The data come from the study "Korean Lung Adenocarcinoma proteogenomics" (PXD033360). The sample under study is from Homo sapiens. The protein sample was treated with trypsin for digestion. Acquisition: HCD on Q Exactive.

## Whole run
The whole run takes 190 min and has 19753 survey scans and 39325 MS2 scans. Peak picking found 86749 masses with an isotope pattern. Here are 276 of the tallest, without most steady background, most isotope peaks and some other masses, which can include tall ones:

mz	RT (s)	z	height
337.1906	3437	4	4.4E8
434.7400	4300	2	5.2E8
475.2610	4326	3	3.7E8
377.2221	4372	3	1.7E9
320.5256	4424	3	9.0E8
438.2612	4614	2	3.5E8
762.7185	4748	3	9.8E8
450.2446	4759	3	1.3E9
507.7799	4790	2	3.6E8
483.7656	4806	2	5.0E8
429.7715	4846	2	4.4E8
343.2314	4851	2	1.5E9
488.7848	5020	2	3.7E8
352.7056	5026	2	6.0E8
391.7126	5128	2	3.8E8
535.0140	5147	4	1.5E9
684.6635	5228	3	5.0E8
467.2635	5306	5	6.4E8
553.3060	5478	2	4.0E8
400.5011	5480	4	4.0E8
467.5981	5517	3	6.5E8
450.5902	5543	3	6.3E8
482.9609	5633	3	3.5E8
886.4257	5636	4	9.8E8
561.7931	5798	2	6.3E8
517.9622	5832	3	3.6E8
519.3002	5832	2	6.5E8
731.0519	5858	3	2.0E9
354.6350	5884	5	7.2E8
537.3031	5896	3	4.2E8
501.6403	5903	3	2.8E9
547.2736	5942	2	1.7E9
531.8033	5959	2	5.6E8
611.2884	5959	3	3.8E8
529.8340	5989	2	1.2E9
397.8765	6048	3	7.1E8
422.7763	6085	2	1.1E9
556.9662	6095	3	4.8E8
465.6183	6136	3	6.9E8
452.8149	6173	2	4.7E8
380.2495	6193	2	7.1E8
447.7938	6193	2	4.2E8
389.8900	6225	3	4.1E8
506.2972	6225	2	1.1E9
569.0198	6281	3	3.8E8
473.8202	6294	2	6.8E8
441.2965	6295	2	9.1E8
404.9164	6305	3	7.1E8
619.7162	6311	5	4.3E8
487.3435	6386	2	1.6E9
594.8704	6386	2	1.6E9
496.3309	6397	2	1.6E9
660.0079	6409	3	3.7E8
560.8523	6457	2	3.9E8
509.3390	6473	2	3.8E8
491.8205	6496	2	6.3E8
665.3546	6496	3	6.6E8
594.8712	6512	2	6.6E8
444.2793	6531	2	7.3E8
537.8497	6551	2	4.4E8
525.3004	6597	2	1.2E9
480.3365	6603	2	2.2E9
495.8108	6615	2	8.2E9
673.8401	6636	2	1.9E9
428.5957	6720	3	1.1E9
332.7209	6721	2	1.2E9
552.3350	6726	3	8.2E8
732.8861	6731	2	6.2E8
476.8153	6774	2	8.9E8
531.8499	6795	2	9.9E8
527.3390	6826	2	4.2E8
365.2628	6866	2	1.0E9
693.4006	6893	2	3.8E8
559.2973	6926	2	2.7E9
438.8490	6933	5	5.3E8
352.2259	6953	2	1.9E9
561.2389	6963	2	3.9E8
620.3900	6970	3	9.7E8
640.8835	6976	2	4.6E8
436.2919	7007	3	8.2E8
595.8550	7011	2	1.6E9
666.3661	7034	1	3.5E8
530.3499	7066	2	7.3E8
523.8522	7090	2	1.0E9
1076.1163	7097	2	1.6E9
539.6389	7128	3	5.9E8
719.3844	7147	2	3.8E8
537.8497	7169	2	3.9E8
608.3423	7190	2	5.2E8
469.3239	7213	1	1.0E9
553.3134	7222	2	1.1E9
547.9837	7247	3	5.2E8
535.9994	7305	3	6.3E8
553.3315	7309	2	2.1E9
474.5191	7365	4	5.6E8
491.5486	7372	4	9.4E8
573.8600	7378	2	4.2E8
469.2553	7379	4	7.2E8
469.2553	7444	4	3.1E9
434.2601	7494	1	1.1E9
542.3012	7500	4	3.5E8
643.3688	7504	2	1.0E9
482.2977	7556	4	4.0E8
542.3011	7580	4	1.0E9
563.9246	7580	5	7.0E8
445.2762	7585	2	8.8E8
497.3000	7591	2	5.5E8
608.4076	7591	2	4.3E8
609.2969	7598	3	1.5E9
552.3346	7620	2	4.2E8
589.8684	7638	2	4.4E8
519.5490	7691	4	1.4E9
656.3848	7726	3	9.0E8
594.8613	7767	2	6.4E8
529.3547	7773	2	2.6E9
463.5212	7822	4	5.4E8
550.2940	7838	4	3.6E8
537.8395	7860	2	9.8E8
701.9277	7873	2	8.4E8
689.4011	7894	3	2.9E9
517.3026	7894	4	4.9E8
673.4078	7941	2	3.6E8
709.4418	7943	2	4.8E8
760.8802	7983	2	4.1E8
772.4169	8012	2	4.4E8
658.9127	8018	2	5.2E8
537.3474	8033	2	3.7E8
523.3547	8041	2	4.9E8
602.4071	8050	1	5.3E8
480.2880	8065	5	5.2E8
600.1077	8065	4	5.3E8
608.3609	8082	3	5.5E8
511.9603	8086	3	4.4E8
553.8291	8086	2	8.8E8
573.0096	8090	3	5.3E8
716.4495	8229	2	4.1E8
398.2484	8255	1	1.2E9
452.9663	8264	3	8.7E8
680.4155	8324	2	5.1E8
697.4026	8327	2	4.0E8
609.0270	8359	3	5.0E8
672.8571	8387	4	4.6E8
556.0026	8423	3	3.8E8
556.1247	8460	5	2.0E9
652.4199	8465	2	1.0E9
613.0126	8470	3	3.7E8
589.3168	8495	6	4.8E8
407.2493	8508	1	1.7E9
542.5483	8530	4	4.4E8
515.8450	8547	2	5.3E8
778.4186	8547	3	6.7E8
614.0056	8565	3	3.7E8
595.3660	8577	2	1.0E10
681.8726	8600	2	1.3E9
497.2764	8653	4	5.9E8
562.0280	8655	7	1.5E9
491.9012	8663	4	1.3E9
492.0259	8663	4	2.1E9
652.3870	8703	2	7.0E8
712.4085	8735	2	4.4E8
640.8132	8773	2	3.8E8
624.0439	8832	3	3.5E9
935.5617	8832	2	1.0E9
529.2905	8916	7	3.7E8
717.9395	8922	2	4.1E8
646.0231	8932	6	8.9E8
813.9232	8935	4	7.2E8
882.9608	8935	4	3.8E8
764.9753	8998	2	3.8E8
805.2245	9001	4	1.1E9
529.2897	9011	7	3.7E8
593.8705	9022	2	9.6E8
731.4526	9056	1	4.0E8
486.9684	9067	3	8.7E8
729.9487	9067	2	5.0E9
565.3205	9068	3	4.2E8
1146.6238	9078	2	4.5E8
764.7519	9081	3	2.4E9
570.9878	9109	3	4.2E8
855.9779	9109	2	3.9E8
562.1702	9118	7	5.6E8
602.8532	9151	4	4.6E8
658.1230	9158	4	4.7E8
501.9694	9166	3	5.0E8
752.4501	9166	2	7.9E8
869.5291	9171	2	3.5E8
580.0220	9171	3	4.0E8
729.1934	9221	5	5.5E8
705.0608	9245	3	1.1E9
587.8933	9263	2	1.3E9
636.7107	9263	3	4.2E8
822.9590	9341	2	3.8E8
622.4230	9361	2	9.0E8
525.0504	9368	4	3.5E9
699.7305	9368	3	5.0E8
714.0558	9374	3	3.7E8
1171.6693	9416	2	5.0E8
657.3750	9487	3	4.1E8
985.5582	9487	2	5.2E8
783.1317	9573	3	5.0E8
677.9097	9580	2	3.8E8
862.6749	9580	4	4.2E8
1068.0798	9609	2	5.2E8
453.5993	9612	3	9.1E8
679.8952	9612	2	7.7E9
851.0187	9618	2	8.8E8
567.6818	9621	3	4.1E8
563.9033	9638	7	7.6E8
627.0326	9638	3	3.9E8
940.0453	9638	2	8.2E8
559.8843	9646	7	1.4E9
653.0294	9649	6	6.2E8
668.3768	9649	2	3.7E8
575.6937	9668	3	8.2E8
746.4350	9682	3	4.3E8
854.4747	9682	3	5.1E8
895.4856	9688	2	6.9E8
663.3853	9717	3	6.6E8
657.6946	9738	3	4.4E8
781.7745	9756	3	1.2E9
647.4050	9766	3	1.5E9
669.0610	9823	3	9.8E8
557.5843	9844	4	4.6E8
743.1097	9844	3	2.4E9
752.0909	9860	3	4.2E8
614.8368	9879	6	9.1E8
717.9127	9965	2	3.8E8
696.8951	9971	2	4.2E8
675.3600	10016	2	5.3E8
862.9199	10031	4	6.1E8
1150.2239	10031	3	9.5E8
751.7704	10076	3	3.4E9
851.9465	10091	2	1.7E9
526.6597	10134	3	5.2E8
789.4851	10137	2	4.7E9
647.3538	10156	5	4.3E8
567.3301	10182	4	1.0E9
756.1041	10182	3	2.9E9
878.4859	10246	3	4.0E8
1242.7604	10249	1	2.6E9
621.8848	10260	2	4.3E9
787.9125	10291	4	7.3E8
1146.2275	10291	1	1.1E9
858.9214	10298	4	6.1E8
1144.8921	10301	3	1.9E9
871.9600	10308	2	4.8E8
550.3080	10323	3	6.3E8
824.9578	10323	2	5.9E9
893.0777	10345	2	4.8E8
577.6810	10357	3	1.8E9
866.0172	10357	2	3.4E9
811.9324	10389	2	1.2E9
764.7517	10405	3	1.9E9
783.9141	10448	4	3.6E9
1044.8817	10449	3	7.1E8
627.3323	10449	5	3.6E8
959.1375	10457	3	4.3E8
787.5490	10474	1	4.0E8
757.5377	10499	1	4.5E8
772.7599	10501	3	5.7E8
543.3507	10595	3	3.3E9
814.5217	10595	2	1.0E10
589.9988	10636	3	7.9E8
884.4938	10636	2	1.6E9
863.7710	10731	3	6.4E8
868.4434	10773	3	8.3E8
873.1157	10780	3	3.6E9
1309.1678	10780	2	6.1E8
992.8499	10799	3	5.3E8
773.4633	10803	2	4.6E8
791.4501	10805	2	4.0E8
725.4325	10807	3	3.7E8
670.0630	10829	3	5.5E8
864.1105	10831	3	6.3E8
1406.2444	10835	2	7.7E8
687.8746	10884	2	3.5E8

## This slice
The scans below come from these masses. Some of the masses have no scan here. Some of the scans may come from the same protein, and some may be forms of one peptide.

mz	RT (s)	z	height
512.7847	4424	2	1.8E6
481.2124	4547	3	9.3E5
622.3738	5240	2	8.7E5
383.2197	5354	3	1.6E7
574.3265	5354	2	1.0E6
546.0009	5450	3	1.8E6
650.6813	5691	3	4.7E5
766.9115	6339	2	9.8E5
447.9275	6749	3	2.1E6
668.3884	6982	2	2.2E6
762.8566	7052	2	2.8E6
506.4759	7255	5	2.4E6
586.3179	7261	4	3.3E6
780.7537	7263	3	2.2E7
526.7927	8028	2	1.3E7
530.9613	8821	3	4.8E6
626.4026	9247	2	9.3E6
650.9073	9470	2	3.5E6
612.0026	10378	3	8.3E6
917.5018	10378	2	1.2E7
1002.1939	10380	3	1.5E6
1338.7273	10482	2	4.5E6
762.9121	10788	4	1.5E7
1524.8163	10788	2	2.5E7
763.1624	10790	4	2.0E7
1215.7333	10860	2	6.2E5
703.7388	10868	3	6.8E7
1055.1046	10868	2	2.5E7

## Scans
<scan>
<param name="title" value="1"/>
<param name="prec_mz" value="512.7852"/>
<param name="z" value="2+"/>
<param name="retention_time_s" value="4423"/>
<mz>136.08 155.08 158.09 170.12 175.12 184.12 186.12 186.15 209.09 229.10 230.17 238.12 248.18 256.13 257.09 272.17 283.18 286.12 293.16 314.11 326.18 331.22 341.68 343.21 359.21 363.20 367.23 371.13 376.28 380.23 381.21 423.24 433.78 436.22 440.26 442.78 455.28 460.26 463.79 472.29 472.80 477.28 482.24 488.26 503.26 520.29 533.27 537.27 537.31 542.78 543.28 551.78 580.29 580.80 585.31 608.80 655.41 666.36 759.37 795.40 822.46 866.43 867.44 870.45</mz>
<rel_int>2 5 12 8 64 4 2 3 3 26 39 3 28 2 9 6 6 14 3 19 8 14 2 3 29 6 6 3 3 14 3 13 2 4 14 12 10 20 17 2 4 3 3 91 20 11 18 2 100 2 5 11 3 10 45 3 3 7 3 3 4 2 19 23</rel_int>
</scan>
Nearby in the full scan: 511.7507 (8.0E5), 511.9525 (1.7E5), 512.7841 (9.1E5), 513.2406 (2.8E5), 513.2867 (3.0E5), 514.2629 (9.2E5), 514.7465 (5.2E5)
Possible identities:
1. (tmt)-EEPPPAR: very strong, 99%
Fragment assignments: 175.12 -> y1 | 343.21 -> y3 | 440.26 -> y4 | 537.31 -> y5 | 666.36 -> y6 | 359.21 -> b1 | 488.26 -> b2 | 585.31 -> b3 | 158.09 -> y1-NH3 | 326.18 -> y3-NH3 | 423.24 -> y4-NH3 | 520.29 -> y5-NH3 | 331.22 -> a1 | 460.26 -> a2 | 363.20 -> internal PPPA | 230.17 -> intact tag

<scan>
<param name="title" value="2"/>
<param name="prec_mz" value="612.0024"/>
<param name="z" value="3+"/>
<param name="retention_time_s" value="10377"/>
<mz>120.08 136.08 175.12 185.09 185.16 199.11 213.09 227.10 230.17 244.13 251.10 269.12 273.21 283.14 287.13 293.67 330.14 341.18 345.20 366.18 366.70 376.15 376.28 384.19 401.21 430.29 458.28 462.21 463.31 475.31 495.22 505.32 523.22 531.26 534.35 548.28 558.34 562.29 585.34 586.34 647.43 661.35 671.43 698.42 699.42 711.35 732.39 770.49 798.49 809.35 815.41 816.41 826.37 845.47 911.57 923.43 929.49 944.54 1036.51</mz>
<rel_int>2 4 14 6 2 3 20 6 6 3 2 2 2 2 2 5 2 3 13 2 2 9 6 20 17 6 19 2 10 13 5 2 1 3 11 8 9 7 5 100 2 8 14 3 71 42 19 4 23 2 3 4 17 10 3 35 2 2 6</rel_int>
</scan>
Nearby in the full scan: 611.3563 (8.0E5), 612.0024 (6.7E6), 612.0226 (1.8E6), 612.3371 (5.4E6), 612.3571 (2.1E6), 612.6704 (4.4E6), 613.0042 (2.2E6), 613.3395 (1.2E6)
Possible identities:
1. (tmt)-DLQLVLPDYFPER: very strong, 99%
Fragment assignments: 175.12 -> y1 | 401.21 -> y3 | 548.28 -> y4 | 711.35 -> y5 | 826.37 -> y6 | 923.43 -> y7 | 462.21 -> y7 2+ | 1036.51 -> y8 | 345.20 -> b1 | 458.28 -> b2 | 586.34 -> b3 | 699.42 -> b4 | 798.49 -> b5 | 911.57 -> b6 | 287.13 -> y2-NH3 | 384.19 -> y3-NH3 | 531.26 -> y4-NH3 | 809.35 -> y6-NH3 | 430.29 -> a2 | 558.34 -> a3 | 671.43 -> a4 | 770.49 -> a5 | 185.09 -> internal PD-CO | 199.11 -> internal PE-CO | 213.09 -> internal PD | 227.10 -> internal PE | 376.15 -> internal PDY | 523.22 -> internal PDYF | 120.08 -> immonium F | 136.08 -> immonium Y | 230.17 -> intact tag
Likely co-fragmented peptide: (tmt)-NSMVALVENLASK(tmt) (3+), giving 376.28 -> y1 | 463.31 -> y2 | 534.35 -> y3 | 562.29 -> b3 | 647.43 -> y4 | 661.35 -> b4 | 732.39 -> b5 | 845.47 -> b6 | 944.54 -> b7

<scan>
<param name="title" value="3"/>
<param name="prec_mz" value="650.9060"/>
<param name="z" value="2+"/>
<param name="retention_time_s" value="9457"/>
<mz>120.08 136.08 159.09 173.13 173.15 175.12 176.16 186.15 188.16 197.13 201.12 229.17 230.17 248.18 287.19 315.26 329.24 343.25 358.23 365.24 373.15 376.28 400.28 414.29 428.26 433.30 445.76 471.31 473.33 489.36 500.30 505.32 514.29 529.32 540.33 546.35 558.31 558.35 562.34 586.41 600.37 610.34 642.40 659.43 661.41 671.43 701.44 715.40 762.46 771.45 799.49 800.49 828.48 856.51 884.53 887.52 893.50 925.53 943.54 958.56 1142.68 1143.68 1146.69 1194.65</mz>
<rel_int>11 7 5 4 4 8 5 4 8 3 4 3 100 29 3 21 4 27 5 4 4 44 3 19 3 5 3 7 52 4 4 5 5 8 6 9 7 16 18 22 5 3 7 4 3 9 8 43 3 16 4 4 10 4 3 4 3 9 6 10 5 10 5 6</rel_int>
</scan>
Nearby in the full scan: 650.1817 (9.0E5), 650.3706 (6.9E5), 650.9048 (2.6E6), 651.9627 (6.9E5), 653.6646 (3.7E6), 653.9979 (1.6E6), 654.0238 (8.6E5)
Possible identities:
1. (tmt)-IAWDLPK(tmt): very strong, 99%
Fragment assignments: 376.28 -> y1 | 473.33 -> y2 | 586.41 -> y3 | 701.44 -> y4 | 887.52 -> y5 | 958.56 -> y6 | 343.25 -> b1 | 414.29 -> b2 | 600.37 -> b3 | 715.40 -> b4 | 828.48 -> b5 | 925.53 -> b6 | 315.26 -> a1 | 800.49 -> a5 | 373.15 -> internal AWD | 159.09 -> immonium W | 230.17 -> intact tag

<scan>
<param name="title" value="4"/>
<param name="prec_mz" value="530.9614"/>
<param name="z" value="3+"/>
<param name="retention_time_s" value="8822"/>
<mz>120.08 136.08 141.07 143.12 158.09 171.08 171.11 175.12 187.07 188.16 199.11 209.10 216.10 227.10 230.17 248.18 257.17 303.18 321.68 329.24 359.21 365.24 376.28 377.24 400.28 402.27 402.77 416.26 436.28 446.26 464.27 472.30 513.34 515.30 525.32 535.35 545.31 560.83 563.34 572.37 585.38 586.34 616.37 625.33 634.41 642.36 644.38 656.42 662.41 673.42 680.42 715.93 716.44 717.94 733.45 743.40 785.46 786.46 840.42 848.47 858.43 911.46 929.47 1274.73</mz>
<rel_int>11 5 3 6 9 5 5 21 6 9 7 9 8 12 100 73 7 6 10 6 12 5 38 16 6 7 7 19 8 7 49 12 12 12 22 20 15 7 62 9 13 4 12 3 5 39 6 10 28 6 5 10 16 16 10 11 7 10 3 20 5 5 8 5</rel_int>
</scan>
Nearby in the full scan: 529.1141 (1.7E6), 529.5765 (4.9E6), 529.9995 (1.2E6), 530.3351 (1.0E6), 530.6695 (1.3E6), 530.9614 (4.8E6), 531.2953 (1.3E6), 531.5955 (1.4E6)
Possible identities:
1. (tmt)-FSVVADTPELQR: very strong, 99%
Fragment assignments: 175.12 -> y1 | 303.18 -> y2 | 416.26 -> y3 | 545.31 -> y4 | 642.36 -> y5 | 321.68 -> y5 2+ | 743.40 -> y6 | 858.43 -> y7 | 929.47 -> y8 | 377.24 -> b1 | 464.27 -> b2 | 563.34 -> b3 | 662.41 -> b4 | 733.45 -> b5 | 848.47 -> b6 | 158.09 -> y1-NH3 | 625.33 -> y5-NH3 | 840.42 -> y7-H2O | 911.46 -> y8-H2O | 446.26 -> b2-H2O | 436.28 -> a2 | 535.35 -> a3 | 634.41 -> a4 | 143.12 -> internal VA-CO | 171.11 -> internal VA | 187.07 -> internal AD | 199.11 -> internal TP | 227.10 -> internal PE | 120.08 -> immonium F | 230.17 -> intact tag

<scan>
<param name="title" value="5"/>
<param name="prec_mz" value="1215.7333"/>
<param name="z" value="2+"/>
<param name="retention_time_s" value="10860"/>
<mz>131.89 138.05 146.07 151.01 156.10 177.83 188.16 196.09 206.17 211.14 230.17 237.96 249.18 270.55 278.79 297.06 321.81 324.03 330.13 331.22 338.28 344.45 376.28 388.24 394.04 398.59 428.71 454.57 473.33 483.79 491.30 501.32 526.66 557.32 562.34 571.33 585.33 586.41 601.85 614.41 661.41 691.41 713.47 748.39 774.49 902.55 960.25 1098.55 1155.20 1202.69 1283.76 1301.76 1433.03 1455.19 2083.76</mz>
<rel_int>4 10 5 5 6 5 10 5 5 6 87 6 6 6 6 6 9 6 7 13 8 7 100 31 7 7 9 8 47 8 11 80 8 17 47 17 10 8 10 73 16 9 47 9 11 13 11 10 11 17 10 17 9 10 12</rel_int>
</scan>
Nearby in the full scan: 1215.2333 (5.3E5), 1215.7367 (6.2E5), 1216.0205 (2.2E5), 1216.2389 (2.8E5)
Possible identities:
1. (tmt)-TGIIVTTSEAVLLQLVADK(tmt) with an M+1 precursor: very strong, 99%
Fragment assignments: 376.28 -> y1 | 491.30 -> y2 | 562.34 -> y3 | 661.41 -> y4 | 774.49 -> y5 | 902.55 -> y6 | 331.22 -> b1 | 388.24 -> b2 | 501.32 -> b3 | 614.41 -> b4 | 713.47 -> b5 | 1202.69 -> b10 | 1301.76 -> b11 | 473.33 -> a3 | 586.41 -> a4 | 230.17 -> intact tag

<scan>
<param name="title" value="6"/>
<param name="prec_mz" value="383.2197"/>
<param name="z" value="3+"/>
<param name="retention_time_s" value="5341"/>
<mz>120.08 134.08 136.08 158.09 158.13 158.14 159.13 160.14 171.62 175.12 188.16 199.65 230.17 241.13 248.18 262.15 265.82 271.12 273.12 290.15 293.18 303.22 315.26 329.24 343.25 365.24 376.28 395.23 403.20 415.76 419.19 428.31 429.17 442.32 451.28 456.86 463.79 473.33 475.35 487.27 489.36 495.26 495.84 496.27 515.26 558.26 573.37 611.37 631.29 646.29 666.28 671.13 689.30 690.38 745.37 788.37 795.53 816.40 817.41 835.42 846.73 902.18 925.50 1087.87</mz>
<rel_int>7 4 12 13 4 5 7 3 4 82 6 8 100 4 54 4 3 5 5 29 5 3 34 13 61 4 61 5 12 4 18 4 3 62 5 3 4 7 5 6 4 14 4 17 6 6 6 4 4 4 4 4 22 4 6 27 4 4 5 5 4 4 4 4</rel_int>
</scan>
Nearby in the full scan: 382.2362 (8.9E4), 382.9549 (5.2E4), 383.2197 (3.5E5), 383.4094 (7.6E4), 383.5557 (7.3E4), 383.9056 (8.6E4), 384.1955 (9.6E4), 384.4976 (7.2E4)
Possible identities:
1. (tmt)-IVMREDR: very strong, 98%
Fragment assignments: 175.12 -> y1 | 290.15 -> y2 | 419.19 -> y3 | 403.20 -> y6 2+ | 343.25 -> b1 | 442.32 -> b2 | 573.37 -> b3 | 365.24 -> b4 2+ | 487.27 -> b6 2+ | 158.09 -> y1-NH3 | 273.12 -> y2-NH3 | 558.26 -> y4-NH3 | 689.30 -> y5-NH3 | 788.37 -> y6-NH3 | 315.26 -> a1 | 230.17 -> intact tag

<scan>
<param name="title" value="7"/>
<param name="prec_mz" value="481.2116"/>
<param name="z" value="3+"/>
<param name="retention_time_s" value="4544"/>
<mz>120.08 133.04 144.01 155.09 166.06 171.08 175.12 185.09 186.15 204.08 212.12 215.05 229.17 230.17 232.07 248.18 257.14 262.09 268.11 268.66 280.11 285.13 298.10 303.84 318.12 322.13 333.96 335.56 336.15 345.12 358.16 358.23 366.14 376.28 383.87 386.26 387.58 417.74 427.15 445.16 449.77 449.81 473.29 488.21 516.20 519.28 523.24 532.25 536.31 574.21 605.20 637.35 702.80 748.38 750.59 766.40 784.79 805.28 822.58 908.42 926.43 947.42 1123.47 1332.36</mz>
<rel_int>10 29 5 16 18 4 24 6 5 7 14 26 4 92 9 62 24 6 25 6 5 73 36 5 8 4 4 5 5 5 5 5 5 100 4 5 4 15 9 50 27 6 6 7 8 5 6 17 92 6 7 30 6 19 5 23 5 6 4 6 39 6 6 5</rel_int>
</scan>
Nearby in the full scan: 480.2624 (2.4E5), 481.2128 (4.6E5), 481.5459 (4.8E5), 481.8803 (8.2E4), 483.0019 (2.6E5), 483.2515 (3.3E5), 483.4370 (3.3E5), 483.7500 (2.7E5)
Possible identities:
1. AC(cam)FHC(cam)ETC(cam)K(tmt): very strong, 99%
Fragment assignments: 376.28 -> y1 | 536.31 -> y2 | 268.66 -> y2 2+ | 637.35 -> y3 | 766.40 -> y4 | 926.43 -> y5 | 532.25 -> y6 2+ | 232.07 -> b2 | 516.20 -> b4 | 805.28 -> b6 | 519.28 -> y2-NH3 | 748.38 -> y4-H2O | 908.42 -> y5-H2O | 523.24 -> y6-H2O 2+ | 204.08 -> a2 | 488.21 -> a4 | 445.16 -> internal C(cam)FH | 574.21 -> internal FHC(cam)E | 605.20 -> internal C(cam)FHC(cam) | 120.08 -> immonium F | 133.04 -> immonium C(cam) | 230.17 -> intact tag

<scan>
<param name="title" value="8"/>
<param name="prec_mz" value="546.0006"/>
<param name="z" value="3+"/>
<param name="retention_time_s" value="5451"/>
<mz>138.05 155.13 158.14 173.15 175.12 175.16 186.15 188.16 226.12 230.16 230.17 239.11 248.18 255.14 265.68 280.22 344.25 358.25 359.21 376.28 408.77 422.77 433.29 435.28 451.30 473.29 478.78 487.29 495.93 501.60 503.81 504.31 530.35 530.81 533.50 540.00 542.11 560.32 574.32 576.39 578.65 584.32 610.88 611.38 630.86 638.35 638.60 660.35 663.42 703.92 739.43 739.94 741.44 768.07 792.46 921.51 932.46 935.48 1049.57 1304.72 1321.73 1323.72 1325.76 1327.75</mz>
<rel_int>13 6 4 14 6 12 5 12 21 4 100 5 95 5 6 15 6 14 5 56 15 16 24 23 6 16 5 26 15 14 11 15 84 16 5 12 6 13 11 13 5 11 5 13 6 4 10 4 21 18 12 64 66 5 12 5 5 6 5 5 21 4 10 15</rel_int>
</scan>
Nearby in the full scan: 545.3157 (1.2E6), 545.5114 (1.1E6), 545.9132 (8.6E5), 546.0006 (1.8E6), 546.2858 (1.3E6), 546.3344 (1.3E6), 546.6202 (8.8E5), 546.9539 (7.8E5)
Possible identities:
1. (tmt)-K(tmt)QEESSLK(tmt): very strong, 99%
Fragment assignments: 376.28 -> y1 | 576.39 -> y3 | 663.42 -> y4 | 792.46 -> y5 | 921.51 -> y6 | 1049.57 -> y7 | 358.25 -> b2 2+ | 422.77 -> b3 2+ | 487.29 -> b4 2+ | 530.81 -> b5 2+ | 574.32 -> b6 2+ | 630.86 -> b7 2+ | 478.78 -> b4-NH3 2+ | 540.00 -> prec-H2O 3+ | 230.17 -> intact tag

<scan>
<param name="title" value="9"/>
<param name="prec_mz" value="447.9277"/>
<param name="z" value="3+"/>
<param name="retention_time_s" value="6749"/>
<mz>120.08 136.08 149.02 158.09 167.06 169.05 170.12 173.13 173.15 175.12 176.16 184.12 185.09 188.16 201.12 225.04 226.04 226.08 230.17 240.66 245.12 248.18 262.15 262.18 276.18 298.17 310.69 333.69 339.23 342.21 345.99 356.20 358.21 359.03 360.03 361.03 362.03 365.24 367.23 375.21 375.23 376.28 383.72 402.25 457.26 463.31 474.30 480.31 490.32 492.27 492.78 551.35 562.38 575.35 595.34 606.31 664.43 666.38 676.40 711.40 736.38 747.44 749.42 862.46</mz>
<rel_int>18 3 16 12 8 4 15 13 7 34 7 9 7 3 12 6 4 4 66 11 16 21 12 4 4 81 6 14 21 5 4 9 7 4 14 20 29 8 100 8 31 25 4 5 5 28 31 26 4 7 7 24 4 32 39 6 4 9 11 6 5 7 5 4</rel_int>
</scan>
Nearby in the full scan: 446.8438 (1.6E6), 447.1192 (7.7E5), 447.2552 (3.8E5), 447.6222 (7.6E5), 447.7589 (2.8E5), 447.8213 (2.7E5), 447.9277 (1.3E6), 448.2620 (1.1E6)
Possible identities:
1. (tmt)-HLDEEIK(tmt): weak, 40%
Fragment assignments: 376.28 -> y1 | 367.23 -> b1 | 184.12 -> b1 2+ | 480.31 -> b2 | 240.66 -> b2 2+ | 595.34 -> b3 | 298.17 -> b3 2+ | 339.23 -> a1 | 230.17 -> intact tag

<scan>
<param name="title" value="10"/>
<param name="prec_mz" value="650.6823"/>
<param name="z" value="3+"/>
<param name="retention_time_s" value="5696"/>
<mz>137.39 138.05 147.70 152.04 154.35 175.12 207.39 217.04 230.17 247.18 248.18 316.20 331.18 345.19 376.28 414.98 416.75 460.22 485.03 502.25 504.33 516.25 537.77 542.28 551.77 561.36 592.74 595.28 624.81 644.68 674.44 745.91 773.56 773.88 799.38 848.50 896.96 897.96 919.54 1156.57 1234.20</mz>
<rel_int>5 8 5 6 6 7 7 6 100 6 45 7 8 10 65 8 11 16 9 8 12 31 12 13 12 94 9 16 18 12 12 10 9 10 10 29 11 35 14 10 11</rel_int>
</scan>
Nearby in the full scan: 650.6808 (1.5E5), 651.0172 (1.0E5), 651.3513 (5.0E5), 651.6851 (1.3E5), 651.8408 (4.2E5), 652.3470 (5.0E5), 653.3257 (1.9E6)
Possible identities:
1. (tmt)-DDRAESQASSLGQK(tmt): very strong, 99%
Fragment assignments: 376.28 -> y1 | 504.33 -> y2 | 561.36 -> y3 | 674.44 -> y4 | 848.50 -> y6 | 919.54 -> y7 | 745.91 -> y12 2+ | 345.19 -> b1 | 460.22 -> b2 | 516.25 -> b7 2+ | 551.77 -> b8 2+ | 595.28 -> b9 2+ | 799.38 -> b5-NH3 | 644.68 -> prec-H2O 3+ | 230.17 -> intact tag

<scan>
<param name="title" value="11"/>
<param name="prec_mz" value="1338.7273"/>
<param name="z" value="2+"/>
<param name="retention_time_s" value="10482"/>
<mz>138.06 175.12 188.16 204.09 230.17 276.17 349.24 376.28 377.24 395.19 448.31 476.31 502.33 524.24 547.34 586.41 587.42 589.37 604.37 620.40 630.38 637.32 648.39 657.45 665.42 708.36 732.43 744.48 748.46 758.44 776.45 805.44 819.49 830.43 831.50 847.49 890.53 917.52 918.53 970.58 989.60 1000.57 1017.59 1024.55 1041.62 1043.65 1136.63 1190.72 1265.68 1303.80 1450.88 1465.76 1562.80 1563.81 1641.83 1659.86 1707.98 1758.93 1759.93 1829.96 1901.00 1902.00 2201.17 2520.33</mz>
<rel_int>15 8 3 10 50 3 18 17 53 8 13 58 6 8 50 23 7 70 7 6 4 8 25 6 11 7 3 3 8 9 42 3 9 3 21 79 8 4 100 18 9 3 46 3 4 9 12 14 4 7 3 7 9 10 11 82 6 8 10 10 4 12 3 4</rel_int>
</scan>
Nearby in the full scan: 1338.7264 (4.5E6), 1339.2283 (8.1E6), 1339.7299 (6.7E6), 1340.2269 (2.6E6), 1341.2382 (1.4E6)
Possible identities:
1. (tmt)-FVATQAAVPPAEELAFTDSLITR: very strong, 99%
Fragment assignments: 175.12 -> y1 | 276.17 -> y2 | 502.33 -> y4 | 589.37 -> y5 | 805.44 -> y7 | 1136.63 -> y10 | 1265.68 -> y11 | 1465.76 -> y13 | 1562.80 -> y14 | 1659.86 -> y15 | 830.43 -> y15 2+ | 1758.93 -> y16 | 1829.96 -> y17 | 1901.00 -> y18 | 2201.17 -> y21 | 377.24 -> b1 | 476.31 -> b2 | 547.34 -> b3 | 648.39 -> b4 | 776.45 -> b5 | 847.49 -> b6 | 918.53 -> b7 | 1017.59 -> b8 | 630.38 -> b4-H2O | 758.44 -> b5-H2O | 1000.57 -> b8-NH3 | 349.24 -> a1 | 448.31 -> a2 | 620.40 -> a4 | 748.46 -> a5 | 819.49 -> a6 | 890.53 -> a7 | 989.60 -> a8 | 395.19 -> internal PPAE | 524.24 -> internal PPAEE | 637.32 -> internal PPAEEL | 230.17 -> intact tag | 1563.81 -> y14 iso1 | 1759.93 -> y16 iso1

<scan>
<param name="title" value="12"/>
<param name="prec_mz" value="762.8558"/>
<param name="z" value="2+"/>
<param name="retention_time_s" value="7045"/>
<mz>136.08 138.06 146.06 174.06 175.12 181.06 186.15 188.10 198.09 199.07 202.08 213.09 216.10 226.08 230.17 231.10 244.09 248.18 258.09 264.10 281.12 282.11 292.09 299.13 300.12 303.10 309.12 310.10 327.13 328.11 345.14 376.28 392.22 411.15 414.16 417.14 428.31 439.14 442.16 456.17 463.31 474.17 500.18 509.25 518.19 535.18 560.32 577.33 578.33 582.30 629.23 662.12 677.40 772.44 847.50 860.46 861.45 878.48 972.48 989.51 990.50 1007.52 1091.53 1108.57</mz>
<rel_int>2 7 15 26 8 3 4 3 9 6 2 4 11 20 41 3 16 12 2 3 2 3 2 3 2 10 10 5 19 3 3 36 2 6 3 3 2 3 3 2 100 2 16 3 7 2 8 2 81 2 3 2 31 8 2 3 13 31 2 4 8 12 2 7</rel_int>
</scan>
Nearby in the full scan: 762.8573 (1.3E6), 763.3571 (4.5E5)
Possible identities:
1. (ac)-MENTENSVDSK(tmt): very strong, 99%
Fragment assignments: 376.28 -> y1 | 463.31 -> y2 | 578.33 -> y3 | 677.40 -> y4 | 878.48 -> y6 | 1007.52 -> y7 | 1108.57 -> y8 | 174.06 -> b1 | 303.10 -> b2 | 417.14 -> b3 | 518.19 -> b4 | 560.32 -> y3-H2O | 860.46 -> y6-H2O | 861.45 -> y6-NH3 | 989.51 -> y7-H2O | 990.50 -> y7-NH3 | 1091.53 -> y8-NH3 | 500.18 -> b4-H2O | 629.23 -> b5-H2O | 146.06 -> a1 | 188.10 -> internal NT-CO | 198.09 -> internal NT-H2O | 202.08 -> internal NS | 213.09 -> internal TE-H2O | 216.10 -> internal NT | 226.08 -> internal EN-H2O | 231.10 -> internal TE | 244.09 -> internal EN | 327.13 -> internal ENT-H2O | 345.14 -> internal ENT | 230.17 -> intact tag

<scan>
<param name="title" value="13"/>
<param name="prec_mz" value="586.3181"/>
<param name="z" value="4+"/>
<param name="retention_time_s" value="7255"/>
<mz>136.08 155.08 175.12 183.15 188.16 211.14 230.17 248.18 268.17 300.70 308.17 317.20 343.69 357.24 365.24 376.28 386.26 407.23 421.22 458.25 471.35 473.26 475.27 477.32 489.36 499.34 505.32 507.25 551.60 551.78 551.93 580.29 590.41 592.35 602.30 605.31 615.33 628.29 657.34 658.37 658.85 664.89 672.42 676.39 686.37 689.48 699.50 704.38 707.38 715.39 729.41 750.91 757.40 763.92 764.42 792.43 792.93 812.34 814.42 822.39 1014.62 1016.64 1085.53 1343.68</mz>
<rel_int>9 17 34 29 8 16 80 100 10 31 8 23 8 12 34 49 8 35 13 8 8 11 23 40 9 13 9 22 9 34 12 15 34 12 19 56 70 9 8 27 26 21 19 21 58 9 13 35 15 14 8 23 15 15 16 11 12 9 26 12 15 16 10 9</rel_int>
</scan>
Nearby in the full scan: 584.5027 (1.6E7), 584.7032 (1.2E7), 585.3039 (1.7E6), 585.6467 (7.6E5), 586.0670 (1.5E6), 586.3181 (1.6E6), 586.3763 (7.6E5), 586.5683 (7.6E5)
Possible identities:
1. (tmt)-SPSGGAAGPLLTPSQSLDGSRR with an M+2 precursor: very strong, 99%
Fragment assignments: 175.12 -> y1 | 475.27 -> y4 | 551.78 -> y10 2+ | 602.30 -> y11 2+ | 658.85 -> y12 2+ | 715.39 -> y13 2+ | 763.92 -> y14 2+ | 792.43 -> y15 2+ | 317.20 -> b1 | 615.33 -> b5 | 686.37 -> b6 | 757.40 -> b7 | 814.42 -> b8 | 458.25 -> y4-NH3 | 1085.53 -> y10-NH3 | 386.26 -> a2 | 658.37 -> a6 | 729.41 -> a7 | 268.17 -> internal GPL | 628.29 -> internal PSQSLD | 230.17 -> intact tag | 764.42 -> y14 2+ iso1 | 792.93 -> y15 2+ iso1

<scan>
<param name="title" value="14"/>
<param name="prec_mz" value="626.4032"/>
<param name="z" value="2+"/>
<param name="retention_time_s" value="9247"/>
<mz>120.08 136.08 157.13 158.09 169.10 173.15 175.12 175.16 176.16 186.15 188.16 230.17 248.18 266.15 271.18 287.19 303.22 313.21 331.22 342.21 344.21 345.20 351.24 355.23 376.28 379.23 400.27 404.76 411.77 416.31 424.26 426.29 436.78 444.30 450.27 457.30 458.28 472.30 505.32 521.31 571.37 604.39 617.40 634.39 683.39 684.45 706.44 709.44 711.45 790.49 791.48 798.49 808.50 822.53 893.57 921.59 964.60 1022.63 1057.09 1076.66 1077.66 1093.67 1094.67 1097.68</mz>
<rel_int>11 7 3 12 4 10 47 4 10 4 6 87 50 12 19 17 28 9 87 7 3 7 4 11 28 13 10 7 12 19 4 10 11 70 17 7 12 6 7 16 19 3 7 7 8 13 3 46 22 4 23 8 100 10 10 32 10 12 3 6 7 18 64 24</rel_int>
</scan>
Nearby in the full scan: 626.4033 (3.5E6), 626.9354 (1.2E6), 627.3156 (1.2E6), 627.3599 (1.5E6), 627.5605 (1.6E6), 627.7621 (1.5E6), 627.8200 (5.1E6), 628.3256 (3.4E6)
Possible identities:
1. (tmt)-TLPPALAALR: very strong, 99%
Fragment assignments: 175.12 -> y1 | 711.45 -> y7 | 808.50 -> y8 | 404.76 -> y8 2+ | 921.59 -> y9 | 331.22 -> b1 | 444.30 -> b2 | 709.44 -> b5 | 822.53 -> b6 | 893.57 -> b7 | 964.60 -> b8 | 158.09 -> y1-NH3 | 271.18 -> y2-NH3 | 342.21 -> y3-NH3 | 791.48 -> y8-NH3 | 426.29 -> b2-H2O | 303.22 -> a1 | 416.31 -> a2 | 617.40 -> prec-H2O 2+ | 169.10 -> internal PA | 266.15 -> internal PPA | 379.23 -> internal LPPA | 424.26 -> internal PALAA | 450.27 -> internal PPALA | 521.31 -> internal PPALAA | 230.17 -> intact tag

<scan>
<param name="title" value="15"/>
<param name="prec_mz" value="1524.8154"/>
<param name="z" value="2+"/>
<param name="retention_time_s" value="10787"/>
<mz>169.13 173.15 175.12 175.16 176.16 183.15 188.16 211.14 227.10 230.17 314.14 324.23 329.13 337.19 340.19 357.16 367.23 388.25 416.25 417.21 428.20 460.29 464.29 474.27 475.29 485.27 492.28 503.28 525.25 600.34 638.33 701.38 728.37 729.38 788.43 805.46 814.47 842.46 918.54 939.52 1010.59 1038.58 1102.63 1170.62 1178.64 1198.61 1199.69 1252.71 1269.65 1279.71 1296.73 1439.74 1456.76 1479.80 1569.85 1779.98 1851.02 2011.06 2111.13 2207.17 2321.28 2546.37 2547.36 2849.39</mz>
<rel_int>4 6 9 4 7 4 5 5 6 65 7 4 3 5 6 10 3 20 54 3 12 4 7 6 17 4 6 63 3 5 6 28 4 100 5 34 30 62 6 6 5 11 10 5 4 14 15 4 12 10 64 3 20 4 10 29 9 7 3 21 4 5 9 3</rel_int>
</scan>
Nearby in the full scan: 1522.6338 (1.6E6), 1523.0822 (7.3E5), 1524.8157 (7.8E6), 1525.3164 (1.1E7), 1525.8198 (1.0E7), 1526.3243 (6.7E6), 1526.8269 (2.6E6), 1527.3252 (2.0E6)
Possible identities:
1. (tmt)-WSPELPVC(cam)APIIC(cam)PPPSIPTFATLR: very strong, 99%
Fragment assignments: 175.12 -> y1 | 460.29 -> y4 | 805.46 -> y7 | 918.54 -> y8 | 1102.63 -> y10 | 1296.73 -> y12 | 1456.76 -> y13 | 1569.85 -> y14 | 1779.98 -> y16 | 1851.02 -> y17 | 2011.06 -> y18 | 2207.17 -> y20 | 2546.37 -> y23 | 416.25 -> b1 | 503.28 -> b2 | 600.34 -> b3 | 729.38 -> b4 | 842.46 -> b5 | 939.52 -> b6 | 1038.58 -> b7 | 1198.61 -> b8 | 1269.65 -> b9 | 1479.80 -> b11 | 788.43 -> y7-NH3 | 1279.71 -> y12-NH3 | 1439.74 -> y13-NH3 | 485.27 -> b2-H2O | 388.25 -> a1 | 475.29 -> a2 | 701.38 -> a4 | 814.47 -> a5 | 1010.59 -> a7 | 1170.62 -> a8 | 183.15 -> internal LP-CO | 211.14 -> internal LP | 227.10 -> internal PE | 314.14 -> internal SPE | 324.23 -> internal PII | 329.13 -> internal C(cam)AP | 340.19 -> internal PEL | 357.16 -> internal PVC(cam) | 417.21 -> internal PTFA | 428.20 -> internal PVC(cam)A | 492.28 -> internal PPPSI | 525.25 -> internal PVC(cam)AP | 638.33 -> internal PVC(cam)API | 230.17 -> intact tag | 2547.36 -> y23 iso1

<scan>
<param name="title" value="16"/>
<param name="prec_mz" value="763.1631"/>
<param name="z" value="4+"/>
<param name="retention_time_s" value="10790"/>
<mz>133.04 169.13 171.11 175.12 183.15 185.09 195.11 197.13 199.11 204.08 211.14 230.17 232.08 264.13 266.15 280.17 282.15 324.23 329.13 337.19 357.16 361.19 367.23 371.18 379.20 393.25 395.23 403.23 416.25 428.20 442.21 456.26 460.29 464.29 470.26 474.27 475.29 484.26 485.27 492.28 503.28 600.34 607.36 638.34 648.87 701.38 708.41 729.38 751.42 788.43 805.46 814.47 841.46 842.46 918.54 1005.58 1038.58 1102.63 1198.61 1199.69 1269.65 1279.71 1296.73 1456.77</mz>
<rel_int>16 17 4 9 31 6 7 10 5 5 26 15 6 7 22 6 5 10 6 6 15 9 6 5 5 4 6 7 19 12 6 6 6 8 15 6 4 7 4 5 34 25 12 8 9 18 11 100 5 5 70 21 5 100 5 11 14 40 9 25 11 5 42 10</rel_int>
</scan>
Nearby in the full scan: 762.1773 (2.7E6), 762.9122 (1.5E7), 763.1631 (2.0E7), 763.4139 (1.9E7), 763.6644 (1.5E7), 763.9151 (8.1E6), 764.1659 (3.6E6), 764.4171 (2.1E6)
Possible identities:
1. (tmt)-WSPELPVC(cam)APIIC(cam)PPPSIPTFATLR with an M+1 precursor: very strong, 99%
Fragment assignments: 175.12 -> y1 | 460.29 -> y4 | 607.36 -> y5 | 708.41 -> y6 | 805.46 -> y7 | 403.23 -> y7 2+ | 918.54 -> y8 | 1005.58 -> y9 | 1102.63 -> y10 | 1199.69 -> y11 | 1296.73 -> y12 | 648.87 -> y12 2+ | 1456.77 -> y13 | 416.25 -> b1 | 503.28 -> b2 | 729.38 -> b4 | 842.46 -> b5 | 1038.58 -> b7 | 1198.61 -> b8 | 1269.65 -> b9 | 788.43 -> y7-NH3 | 1279.71 -> y12-NH3 | 485.27 -> b2-H2O | 475.29 -> a2 | 701.38 -> a4 | 814.47 -> a5 | 169.13 -> internal PV-CO | 171.11 -> internal PT-CO | 183.15 -> internal LP-CO | 185.09 -> internal SP | 195.11 -> internal PP | 197.13 -> internal PV | 199.11 -> internal PT | 204.08 -> internal C(cam)A-CO | 211.14 -> internal LP | 232.08 -> internal C(cam)A | 264.13 -> internal PPS-H2O | 282.15 -> internal PPS | 324.23 -> internal PII | 329.13 -> internal C(cam)AP | 357.16 -> internal PVC(cam) | 371.18 -> internal IC(cam)P | 379.20 -> internal PPPS | 395.23 -> internal PPSI | 428.20 -> internal PVC(cam)A | 442.21 -> internal C(cam)API | 484.26 -> internal PIIC(cam) | 492.28 -> internal PPPSI | 638.34 -> internal PVC(cam)API | 133.04 -> immonium C(cam) | 230.17 -> intact tag

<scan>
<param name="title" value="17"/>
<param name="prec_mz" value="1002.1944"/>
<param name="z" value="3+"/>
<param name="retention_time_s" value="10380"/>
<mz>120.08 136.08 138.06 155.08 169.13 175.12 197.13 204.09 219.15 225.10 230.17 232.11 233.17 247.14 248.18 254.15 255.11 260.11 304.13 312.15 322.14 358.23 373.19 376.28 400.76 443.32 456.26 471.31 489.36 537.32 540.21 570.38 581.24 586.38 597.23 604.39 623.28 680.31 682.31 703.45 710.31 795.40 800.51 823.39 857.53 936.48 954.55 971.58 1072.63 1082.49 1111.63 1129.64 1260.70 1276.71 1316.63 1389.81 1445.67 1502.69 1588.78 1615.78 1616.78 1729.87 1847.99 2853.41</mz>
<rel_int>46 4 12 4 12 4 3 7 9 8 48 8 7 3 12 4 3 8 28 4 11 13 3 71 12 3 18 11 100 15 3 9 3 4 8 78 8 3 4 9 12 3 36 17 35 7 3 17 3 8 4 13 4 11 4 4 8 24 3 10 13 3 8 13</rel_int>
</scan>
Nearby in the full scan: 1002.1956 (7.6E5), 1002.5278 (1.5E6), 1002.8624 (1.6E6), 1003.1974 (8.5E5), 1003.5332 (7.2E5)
Possible identities:
1. SSFVC(cam)VLLSHGEEGIIFGTNGPVDLK(tmt): very strong, 99%
Fragment assignments: 376.28 -> y1 | 489.36 -> y2 | 604.39 -> y3 | 703.45 -> y4 | 800.51 -> y5 | 400.76 -> y5 2+ | 857.53 -> y6 | 971.58 -> y7 | 1072.63 -> y8 | 1129.64 -> y9 | 1276.71 -> y10 | 1389.81 -> y11 | 322.14 -> b3 | 581.24 -> b5 | 680.31 -> b6 | 1316.63 -> b12 | 1445.67 -> b13 | 1502.69 -> b14 | 1615.78 -> b15 | 586.38 -> y3-H2O | 954.55 -> y7-NH3 | 1111.63 -> y9-H2O | 304.13 -> b3-H2O | 155.08 -> internal GP | 169.13 -> internal PV-CO | 197.13 -> internal PV | 219.15 -> internal FV-CO | 225.10 -> internal SH | 232.11 -> internal VC(cam)-CO | 247.14 -> internal FV | 254.15 -> internal GPV | 260.11 -> internal VC(cam) | 312.15 -> internal PVD | 373.19 -> internal C(cam)VL | 120.08 -> immonium F | 230.17 -> intact tag | 1616.78 -> b15 iso1

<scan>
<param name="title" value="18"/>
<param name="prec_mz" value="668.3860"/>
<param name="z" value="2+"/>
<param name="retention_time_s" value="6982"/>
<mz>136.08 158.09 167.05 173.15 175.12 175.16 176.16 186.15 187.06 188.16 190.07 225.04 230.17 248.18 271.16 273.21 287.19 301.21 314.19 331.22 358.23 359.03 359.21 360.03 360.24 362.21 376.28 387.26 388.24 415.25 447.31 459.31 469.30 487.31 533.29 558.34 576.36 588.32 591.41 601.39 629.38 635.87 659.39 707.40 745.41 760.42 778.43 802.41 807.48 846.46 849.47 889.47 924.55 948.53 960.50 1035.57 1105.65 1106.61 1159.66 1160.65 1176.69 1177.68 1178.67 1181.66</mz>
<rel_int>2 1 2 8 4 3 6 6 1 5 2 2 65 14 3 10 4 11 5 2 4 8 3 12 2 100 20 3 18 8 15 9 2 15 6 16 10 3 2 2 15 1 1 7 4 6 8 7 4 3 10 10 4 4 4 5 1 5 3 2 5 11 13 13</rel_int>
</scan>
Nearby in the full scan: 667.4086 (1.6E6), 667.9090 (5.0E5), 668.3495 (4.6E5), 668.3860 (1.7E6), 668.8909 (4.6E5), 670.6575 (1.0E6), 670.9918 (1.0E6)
Possible identities:
1. (tmt)-ASVAAMEAK(tmt): very strong, 99%
Fragment assignments: 376.28 -> y1 | 447.31 -> y2 | 576.36 -> y3 | 707.40 -> y4 | 778.43 -> y5 | 849.47 -> y6 | 948.53 -> y7 | 1035.57 -> y8 | 301.21 -> b1 | 388.24 -> b2 | 487.31 -> b3 | 558.34 -> b4 | 629.38 -> b5 | 760.42 -> b6 | 889.47 -> b7 | 960.50 -> b8 | 469.30 -> b3-H2O | 273.21 -> a1 | 360.24 -> a2 | 459.31 -> a3 | 601.39 -> a5 | 659.39 -> prec-H2O 2+ | 230.17 -> intact tag

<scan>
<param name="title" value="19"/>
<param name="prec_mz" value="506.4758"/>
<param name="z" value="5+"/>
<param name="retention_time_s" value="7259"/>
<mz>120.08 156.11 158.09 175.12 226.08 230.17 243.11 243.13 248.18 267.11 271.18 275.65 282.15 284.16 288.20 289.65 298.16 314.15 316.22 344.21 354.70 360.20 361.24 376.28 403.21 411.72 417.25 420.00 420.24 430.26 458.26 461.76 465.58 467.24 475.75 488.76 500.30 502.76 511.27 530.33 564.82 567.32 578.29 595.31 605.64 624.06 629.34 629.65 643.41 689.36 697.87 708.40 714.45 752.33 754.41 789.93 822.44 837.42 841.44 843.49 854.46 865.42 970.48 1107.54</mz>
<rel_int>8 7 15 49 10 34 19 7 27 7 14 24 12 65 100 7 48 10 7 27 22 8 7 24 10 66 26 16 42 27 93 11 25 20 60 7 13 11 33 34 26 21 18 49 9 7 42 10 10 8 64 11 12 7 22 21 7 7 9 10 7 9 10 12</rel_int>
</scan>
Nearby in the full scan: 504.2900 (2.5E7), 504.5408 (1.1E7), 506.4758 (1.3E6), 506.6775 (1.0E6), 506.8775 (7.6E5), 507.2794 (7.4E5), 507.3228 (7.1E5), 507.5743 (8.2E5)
Possible identities:
1. (tmt)-NNHLNQAIHEEREAIIELR: very strong, 99%
Fragment assignments: 175.12 -> y1 | 288.20 -> y2 | 417.25 -> y3 | 530.33 -> y4 | 643.41 -> y5 | 714.45 -> y6 | 843.49 -> y7 | 500.30 -> y8 2+ | 564.82 -> y9 2+ | 629.34 -> y10 2+ | 697.87 -> y11 2+ | 465.58 -> y11 3+ | 754.41 -> y12 2+ | 789.93 -> y13 2+ | 344.21 -> b1 | 458.26 -> b2 | 595.31 -> b3 | 298.16 -> b3 2+ | 708.40 -> b4 | 354.70 -> b4 2+ | 822.44 -> b5 | 411.72 -> b5 2+ | 475.75 -> b6 2+ | 511.27 -> b7 2+ | 605.64 -> b13 3+ | 158.09 -> y1-NH3 | 271.18 -> y2-NH3 | 689.36 -> y11-NH3 2+ | 578.29 -> b3-NH3 | 289.65 -> b3-NH3 2+ | 403.21 -> b5-NH3 2+ | 467.24 -> b6-NH3 2+ | 502.76 -> b7-NH3 2+ | 316.22 -> a1 | 430.26 -> a2 | 567.32 -> a3 | 243.11 -> internal NQ | 243.13 -> internal IE | 267.11 -> internal HE | 314.15 -> internal NQA | 230.17 -> intact tag

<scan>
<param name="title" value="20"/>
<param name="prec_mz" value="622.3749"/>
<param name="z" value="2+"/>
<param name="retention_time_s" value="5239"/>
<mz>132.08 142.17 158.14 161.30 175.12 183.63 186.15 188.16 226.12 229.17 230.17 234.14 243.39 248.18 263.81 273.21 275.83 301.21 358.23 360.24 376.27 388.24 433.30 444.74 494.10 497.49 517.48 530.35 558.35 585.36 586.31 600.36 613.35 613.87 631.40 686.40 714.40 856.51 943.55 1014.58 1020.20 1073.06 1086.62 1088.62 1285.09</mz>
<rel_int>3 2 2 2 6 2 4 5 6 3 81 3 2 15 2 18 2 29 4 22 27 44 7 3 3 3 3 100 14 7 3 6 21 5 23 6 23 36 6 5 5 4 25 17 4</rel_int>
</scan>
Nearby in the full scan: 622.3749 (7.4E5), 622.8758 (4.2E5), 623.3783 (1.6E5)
Possible identities:
1. (tmt)-ASPQTPGK(tmt): very strong, 99%
Fragment assignments: 376.27 -> y1 | 433.30 -> y2 | 530.35 -> y3 | 631.40 -> y4 | 856.51 -> y6 | 943.55 -> y7 | 301.21 -> b1 | 388.24 -> b2 | 613.35 -> b4 | 714.40 -> b5 | 273.21 -> a1 | 360.24 -> a2 | 585.36 -> a4 | 686.40 -> a5 | 226.12 -> internal PQ | 230.17 -> intact tag

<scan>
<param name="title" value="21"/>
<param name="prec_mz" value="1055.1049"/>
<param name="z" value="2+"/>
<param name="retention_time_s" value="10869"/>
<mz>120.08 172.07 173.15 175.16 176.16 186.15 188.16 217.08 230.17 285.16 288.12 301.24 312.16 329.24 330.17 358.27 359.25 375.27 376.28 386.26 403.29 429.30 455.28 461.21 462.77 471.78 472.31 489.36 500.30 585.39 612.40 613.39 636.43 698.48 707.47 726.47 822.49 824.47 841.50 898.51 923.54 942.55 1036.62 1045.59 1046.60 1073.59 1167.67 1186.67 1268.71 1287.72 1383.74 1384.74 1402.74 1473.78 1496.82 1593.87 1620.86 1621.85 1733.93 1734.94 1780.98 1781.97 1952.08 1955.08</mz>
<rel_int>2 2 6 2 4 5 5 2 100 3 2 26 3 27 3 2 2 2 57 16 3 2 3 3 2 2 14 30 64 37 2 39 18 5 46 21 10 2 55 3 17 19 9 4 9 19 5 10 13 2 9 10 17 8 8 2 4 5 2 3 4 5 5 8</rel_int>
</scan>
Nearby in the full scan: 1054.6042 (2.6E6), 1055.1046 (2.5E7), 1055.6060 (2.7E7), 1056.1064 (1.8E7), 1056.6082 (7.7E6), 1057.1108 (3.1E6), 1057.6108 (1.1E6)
Possible identities:
1. (tmt)-VGNIIDTMITDAFLK(tmt): very strong, 99%
Fragment assignments: 376.28 -> y1 | 489.36 -> y2 | 636.43 -> y3 | 707.47 -> y4 | 822.49 -> y5 | 923.54 -> y6 | 1036.62 -> y7 | 1167.67 -> y8 | 1268.71 -> y9 | 1383.74 -> y10 | 1496.82 -> y11 | 1780.98 -> y14 | 329.24 -> b1 | 386.26 -> b2 | 500.30 -> b3 | 613.39 -> b4 | 726.47 -> b5 | 841.50 -> b6 | 942.55 -> b7 | 1073.59 -> b8 | 1186.67 -> b9 | 1287.72 -> b10 | 1402.74 -> b11 | 1473.78 -> b12 | 1620.86 -> b13 | 1733.93 -> b14 | 359.25 -> y1-NH3 | 824.47 -> b6-NH3 | 1384.74 -> b11-H2O | 301.24 -> a1 | 358.27 -> a2 | 472.31 -> a3 | 585.39 -> a4 | 698.48 -> a5 | 1045.59 -> a8 | 1046.60 -> prec-NH3 2+ | 172.07 -> internal GN | 217.08 -> internal DT | 285.16 -> internal GNI | 288.12 -> internal TDA | 312.16 -> internal IDT-H2O | 330.17 -> internal IDT | 461.21 -> internal IDTM | 120.08 -> immonium F | 230.17 -> intact tag | 1621.85 -> b13 iso1 | 1734.94 -> b14 iso1 | 1781.97 -> y14 iso1

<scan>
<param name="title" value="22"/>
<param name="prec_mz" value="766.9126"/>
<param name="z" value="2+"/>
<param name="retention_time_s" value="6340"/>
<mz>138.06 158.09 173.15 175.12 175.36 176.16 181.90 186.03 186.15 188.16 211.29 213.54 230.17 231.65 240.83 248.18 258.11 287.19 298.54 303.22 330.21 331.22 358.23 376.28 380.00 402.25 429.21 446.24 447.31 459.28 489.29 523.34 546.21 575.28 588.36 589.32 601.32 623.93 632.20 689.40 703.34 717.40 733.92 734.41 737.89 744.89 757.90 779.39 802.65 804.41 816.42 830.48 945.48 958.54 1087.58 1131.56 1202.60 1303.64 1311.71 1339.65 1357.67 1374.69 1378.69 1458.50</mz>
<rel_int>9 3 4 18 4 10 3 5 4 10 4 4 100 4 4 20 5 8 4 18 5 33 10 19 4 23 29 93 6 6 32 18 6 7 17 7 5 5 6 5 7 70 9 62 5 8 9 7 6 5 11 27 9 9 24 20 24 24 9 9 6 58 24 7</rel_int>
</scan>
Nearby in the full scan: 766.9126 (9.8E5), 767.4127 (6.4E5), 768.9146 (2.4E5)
Possible identities:
1. (tmt)-TASVEIQEPSSR: very strong, 99%
Fragment assignments: 175.12 -> y1 | 446.24 -> y4 | 575.28 -> y5 | 703.34 -> y6 | 816.42 -> y7 | 1131.56 -> y10 | 1202.60 -> y11 | 331.22 -> b1 | 402.25 -> b2 | 489.29 -> b3 | 588.36 -> b4 | 717.40 -> b5 | 830.48 -> b6 | 958.54 -> b7 | 1087.58 -> b8 | 158.09 -> y1-NH3 | 429.21 -> y4-NH3 | 303.22 -> a1 | 689.40 -> a5 | 757.90 -> prec-H2O 2+ | 258.11 -> internal QE | 230.17 -> intact tag

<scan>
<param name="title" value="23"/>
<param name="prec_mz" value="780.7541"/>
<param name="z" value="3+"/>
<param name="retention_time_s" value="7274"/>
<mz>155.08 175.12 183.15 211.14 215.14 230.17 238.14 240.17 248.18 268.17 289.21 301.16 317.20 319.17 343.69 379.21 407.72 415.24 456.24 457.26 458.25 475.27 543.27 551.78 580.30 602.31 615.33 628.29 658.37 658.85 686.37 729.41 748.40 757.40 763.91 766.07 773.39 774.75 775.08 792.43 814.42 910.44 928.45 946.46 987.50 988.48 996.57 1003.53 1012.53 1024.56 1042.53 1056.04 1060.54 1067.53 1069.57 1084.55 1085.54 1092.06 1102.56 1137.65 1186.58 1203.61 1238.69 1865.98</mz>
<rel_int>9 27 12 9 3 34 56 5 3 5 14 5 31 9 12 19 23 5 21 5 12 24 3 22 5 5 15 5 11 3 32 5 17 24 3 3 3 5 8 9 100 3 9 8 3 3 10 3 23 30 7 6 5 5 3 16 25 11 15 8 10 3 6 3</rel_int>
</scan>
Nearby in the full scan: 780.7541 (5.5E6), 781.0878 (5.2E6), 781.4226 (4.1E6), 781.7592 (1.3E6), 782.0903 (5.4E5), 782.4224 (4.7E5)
Possible identities:
1. (tmt)-SPSGGAAGPLLTPSQSLDGSRR: strong, 90%
Fragment assignments: 175.12 -> y1 | 475.27 -> y4 | 238.14 -> y4 2+ | 1102.56 -> y10 | 551.78 -> y10 2+ | 1203.61 -> y11 | 602.31 -> y11 2+ | 658.85 -> y12 2+ | 763.91 -> y14 2+ | 792.43 -> y15 2+ | 1012.53 -> y21 2+ | 317.20 -> b1 | 615.33 -> b5 | 686.37 -> b6 | 757.40 -> b7 | 814.42 -> b8 | 1024.56 -> b10 | 1137.65 -> b11 | 1238.69 -> b12 | 1865.98 -> b18 | 457.26 -> y4-H2O | 458.25 -> y4-NH3 | 343.69 -> y6-NH3 2+ | 773.39 -> y7-NH3 | 987.50 -> y9-H2O | 988.48 -> y9-NH3 | 1084.55 -> y10-H2O | 1085.54 -> y10-NH3 | 543.27 -> y10-NH3 2+ | 1186.58 -> y11-NH3 | 1003.53 -> y21-H2O 2+ | 289.21 -> a1 | 658.37 -> a6 | 729.41 -> a7 | 996.57 -> a10 | 774.75 -> prec-H2O 3+ | 775.08 -> prec-NH3 3+ | 155.08 -> internal GP | 183.15 -> internal PL-CO | 211.14 -> internal PL | 215.14 -> internal LT | 268.17 -> internal GPL | 301.16 -> internal GSR | 628.29 -> internal PSQSLD | 230.17 -> intact tag

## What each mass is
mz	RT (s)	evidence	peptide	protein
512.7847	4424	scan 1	(tmt)-EEPPPAR	WNK1
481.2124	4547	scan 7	AC(cam)FHC(cam)ETC(cam)K(tmt)	LASP1
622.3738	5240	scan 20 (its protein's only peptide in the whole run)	(tmt)-ASPQTPGK(tmt)	SLC9A9 (rests on one peptide)
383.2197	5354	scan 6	(tmt)-IVMREDR	F13A1
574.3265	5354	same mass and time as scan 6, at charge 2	(tmt)-IVMREDR	F13A1
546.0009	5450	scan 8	(tmt)-K(tmt)QEESSLK(tmt)	WNK1
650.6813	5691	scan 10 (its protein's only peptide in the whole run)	(tmt)-DDRAESQASSLGQK(tmt)	ZEB1 (rests on one peptide)
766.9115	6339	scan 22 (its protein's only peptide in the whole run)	(tmt)-TASVEIQEPSSR	ITGA6 (rests on one peptide)
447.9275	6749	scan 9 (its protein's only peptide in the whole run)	(tmt)-HLDEEIK(tmt) (only a guess)	ST18, if the peptide is right (rests on one peptide)
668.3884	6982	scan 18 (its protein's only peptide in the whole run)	(tmt)-ASVAAMEAK(tmt)	TP53BP1 (rests on one peptide)
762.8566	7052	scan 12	(ac)-MENTENSVDSK(tmt)	CASP3
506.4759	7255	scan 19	(tmt)-NNHLNQAIHEEREAIIELR	RALBP1
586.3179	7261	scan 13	(tmt)-SPSGGAAGPLLTPSQSLDGSRR with an M+2 precursor	KCTD12
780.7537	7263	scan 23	(tmt)-SPSGGAAGPLLTPSQSLDGSRR	KCTD12
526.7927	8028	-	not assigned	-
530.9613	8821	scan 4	(tmt)-FSVVADTPELQR	LASP1
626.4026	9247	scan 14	(tmt)-TLPPALAALR	RABGGTA
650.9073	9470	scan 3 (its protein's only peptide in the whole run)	(tmt)-IAWDLPK(tmt)	GALNT10 (rests on one peptide)
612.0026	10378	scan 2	(tmt)-DLQLVLPDYFPER	KCTD12
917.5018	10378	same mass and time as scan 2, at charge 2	(tmt)-DLQLVLPDYFPER	KCTD12
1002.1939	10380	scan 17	SSFVC(cam)VLLSHGEEGIIFGTNGPVDLK(tmt)	CASP3
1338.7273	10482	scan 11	(tmt)-FVATQAAVPPAEELAFTDSLITR	RABGGTA
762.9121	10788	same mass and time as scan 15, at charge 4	(tmt)-WSPELPVC(cam)APIIC(cam)PPPSIPTFATLR	APOH
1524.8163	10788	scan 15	(tmt)-WSPELPVC(cam)APIIC(cam)PPPSIPTFATLR	APOH
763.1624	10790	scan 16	(tmt)-WSPELPVC(cam)APIIC(cam)PPPSIPTFATLR with an M+1 precursor	APOH
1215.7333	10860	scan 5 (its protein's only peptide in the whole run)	(tmt)-TGIIVTTSEAVLLQLVADK(tmt) with an M+1 precursor	ISOC1 (rests on one peptide)
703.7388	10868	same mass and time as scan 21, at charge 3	(tmt)-VGNIIDTMITDAFLK(tmt)	SAMHD1
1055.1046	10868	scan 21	(tmt)-VGNIIDTMITDAFLK(tmt)	SAMHD1

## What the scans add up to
- Scans 1 and 8: 2 peptides of Serine/threonine-protein kinase WNK1 (WNK1, Q9H4A3). These scans cover residues 176-182 and 583-590 of its 2382 residues.
- Scans 2, 13 and 23: 2 peptides of BTB/POZ domain-containing protein KCTD12 (KCTD12, Q96CX2). These scans cover residues 98-110 and 185-206 of its 325 residues.
- Scans 4 and 7: 2 peptides of LIM and SH3 domain protein 1 (LASP1, Q14847). These scans cover residues 28-36 and 98-109 of its 261 residues.
- Scans 11 and 14: 2 peptides of Geranylgeranyl transferase type-2 subunit alpha (RABGGTA, Q92696). These scans cover residues 151-173 and 477-486 of its 567 residues.
- Scans 12 and 17: 2 peptides of Caspase-3 (CASP3, P42574). These scans cover residues 1-11 and 112-137 of its 277 residues.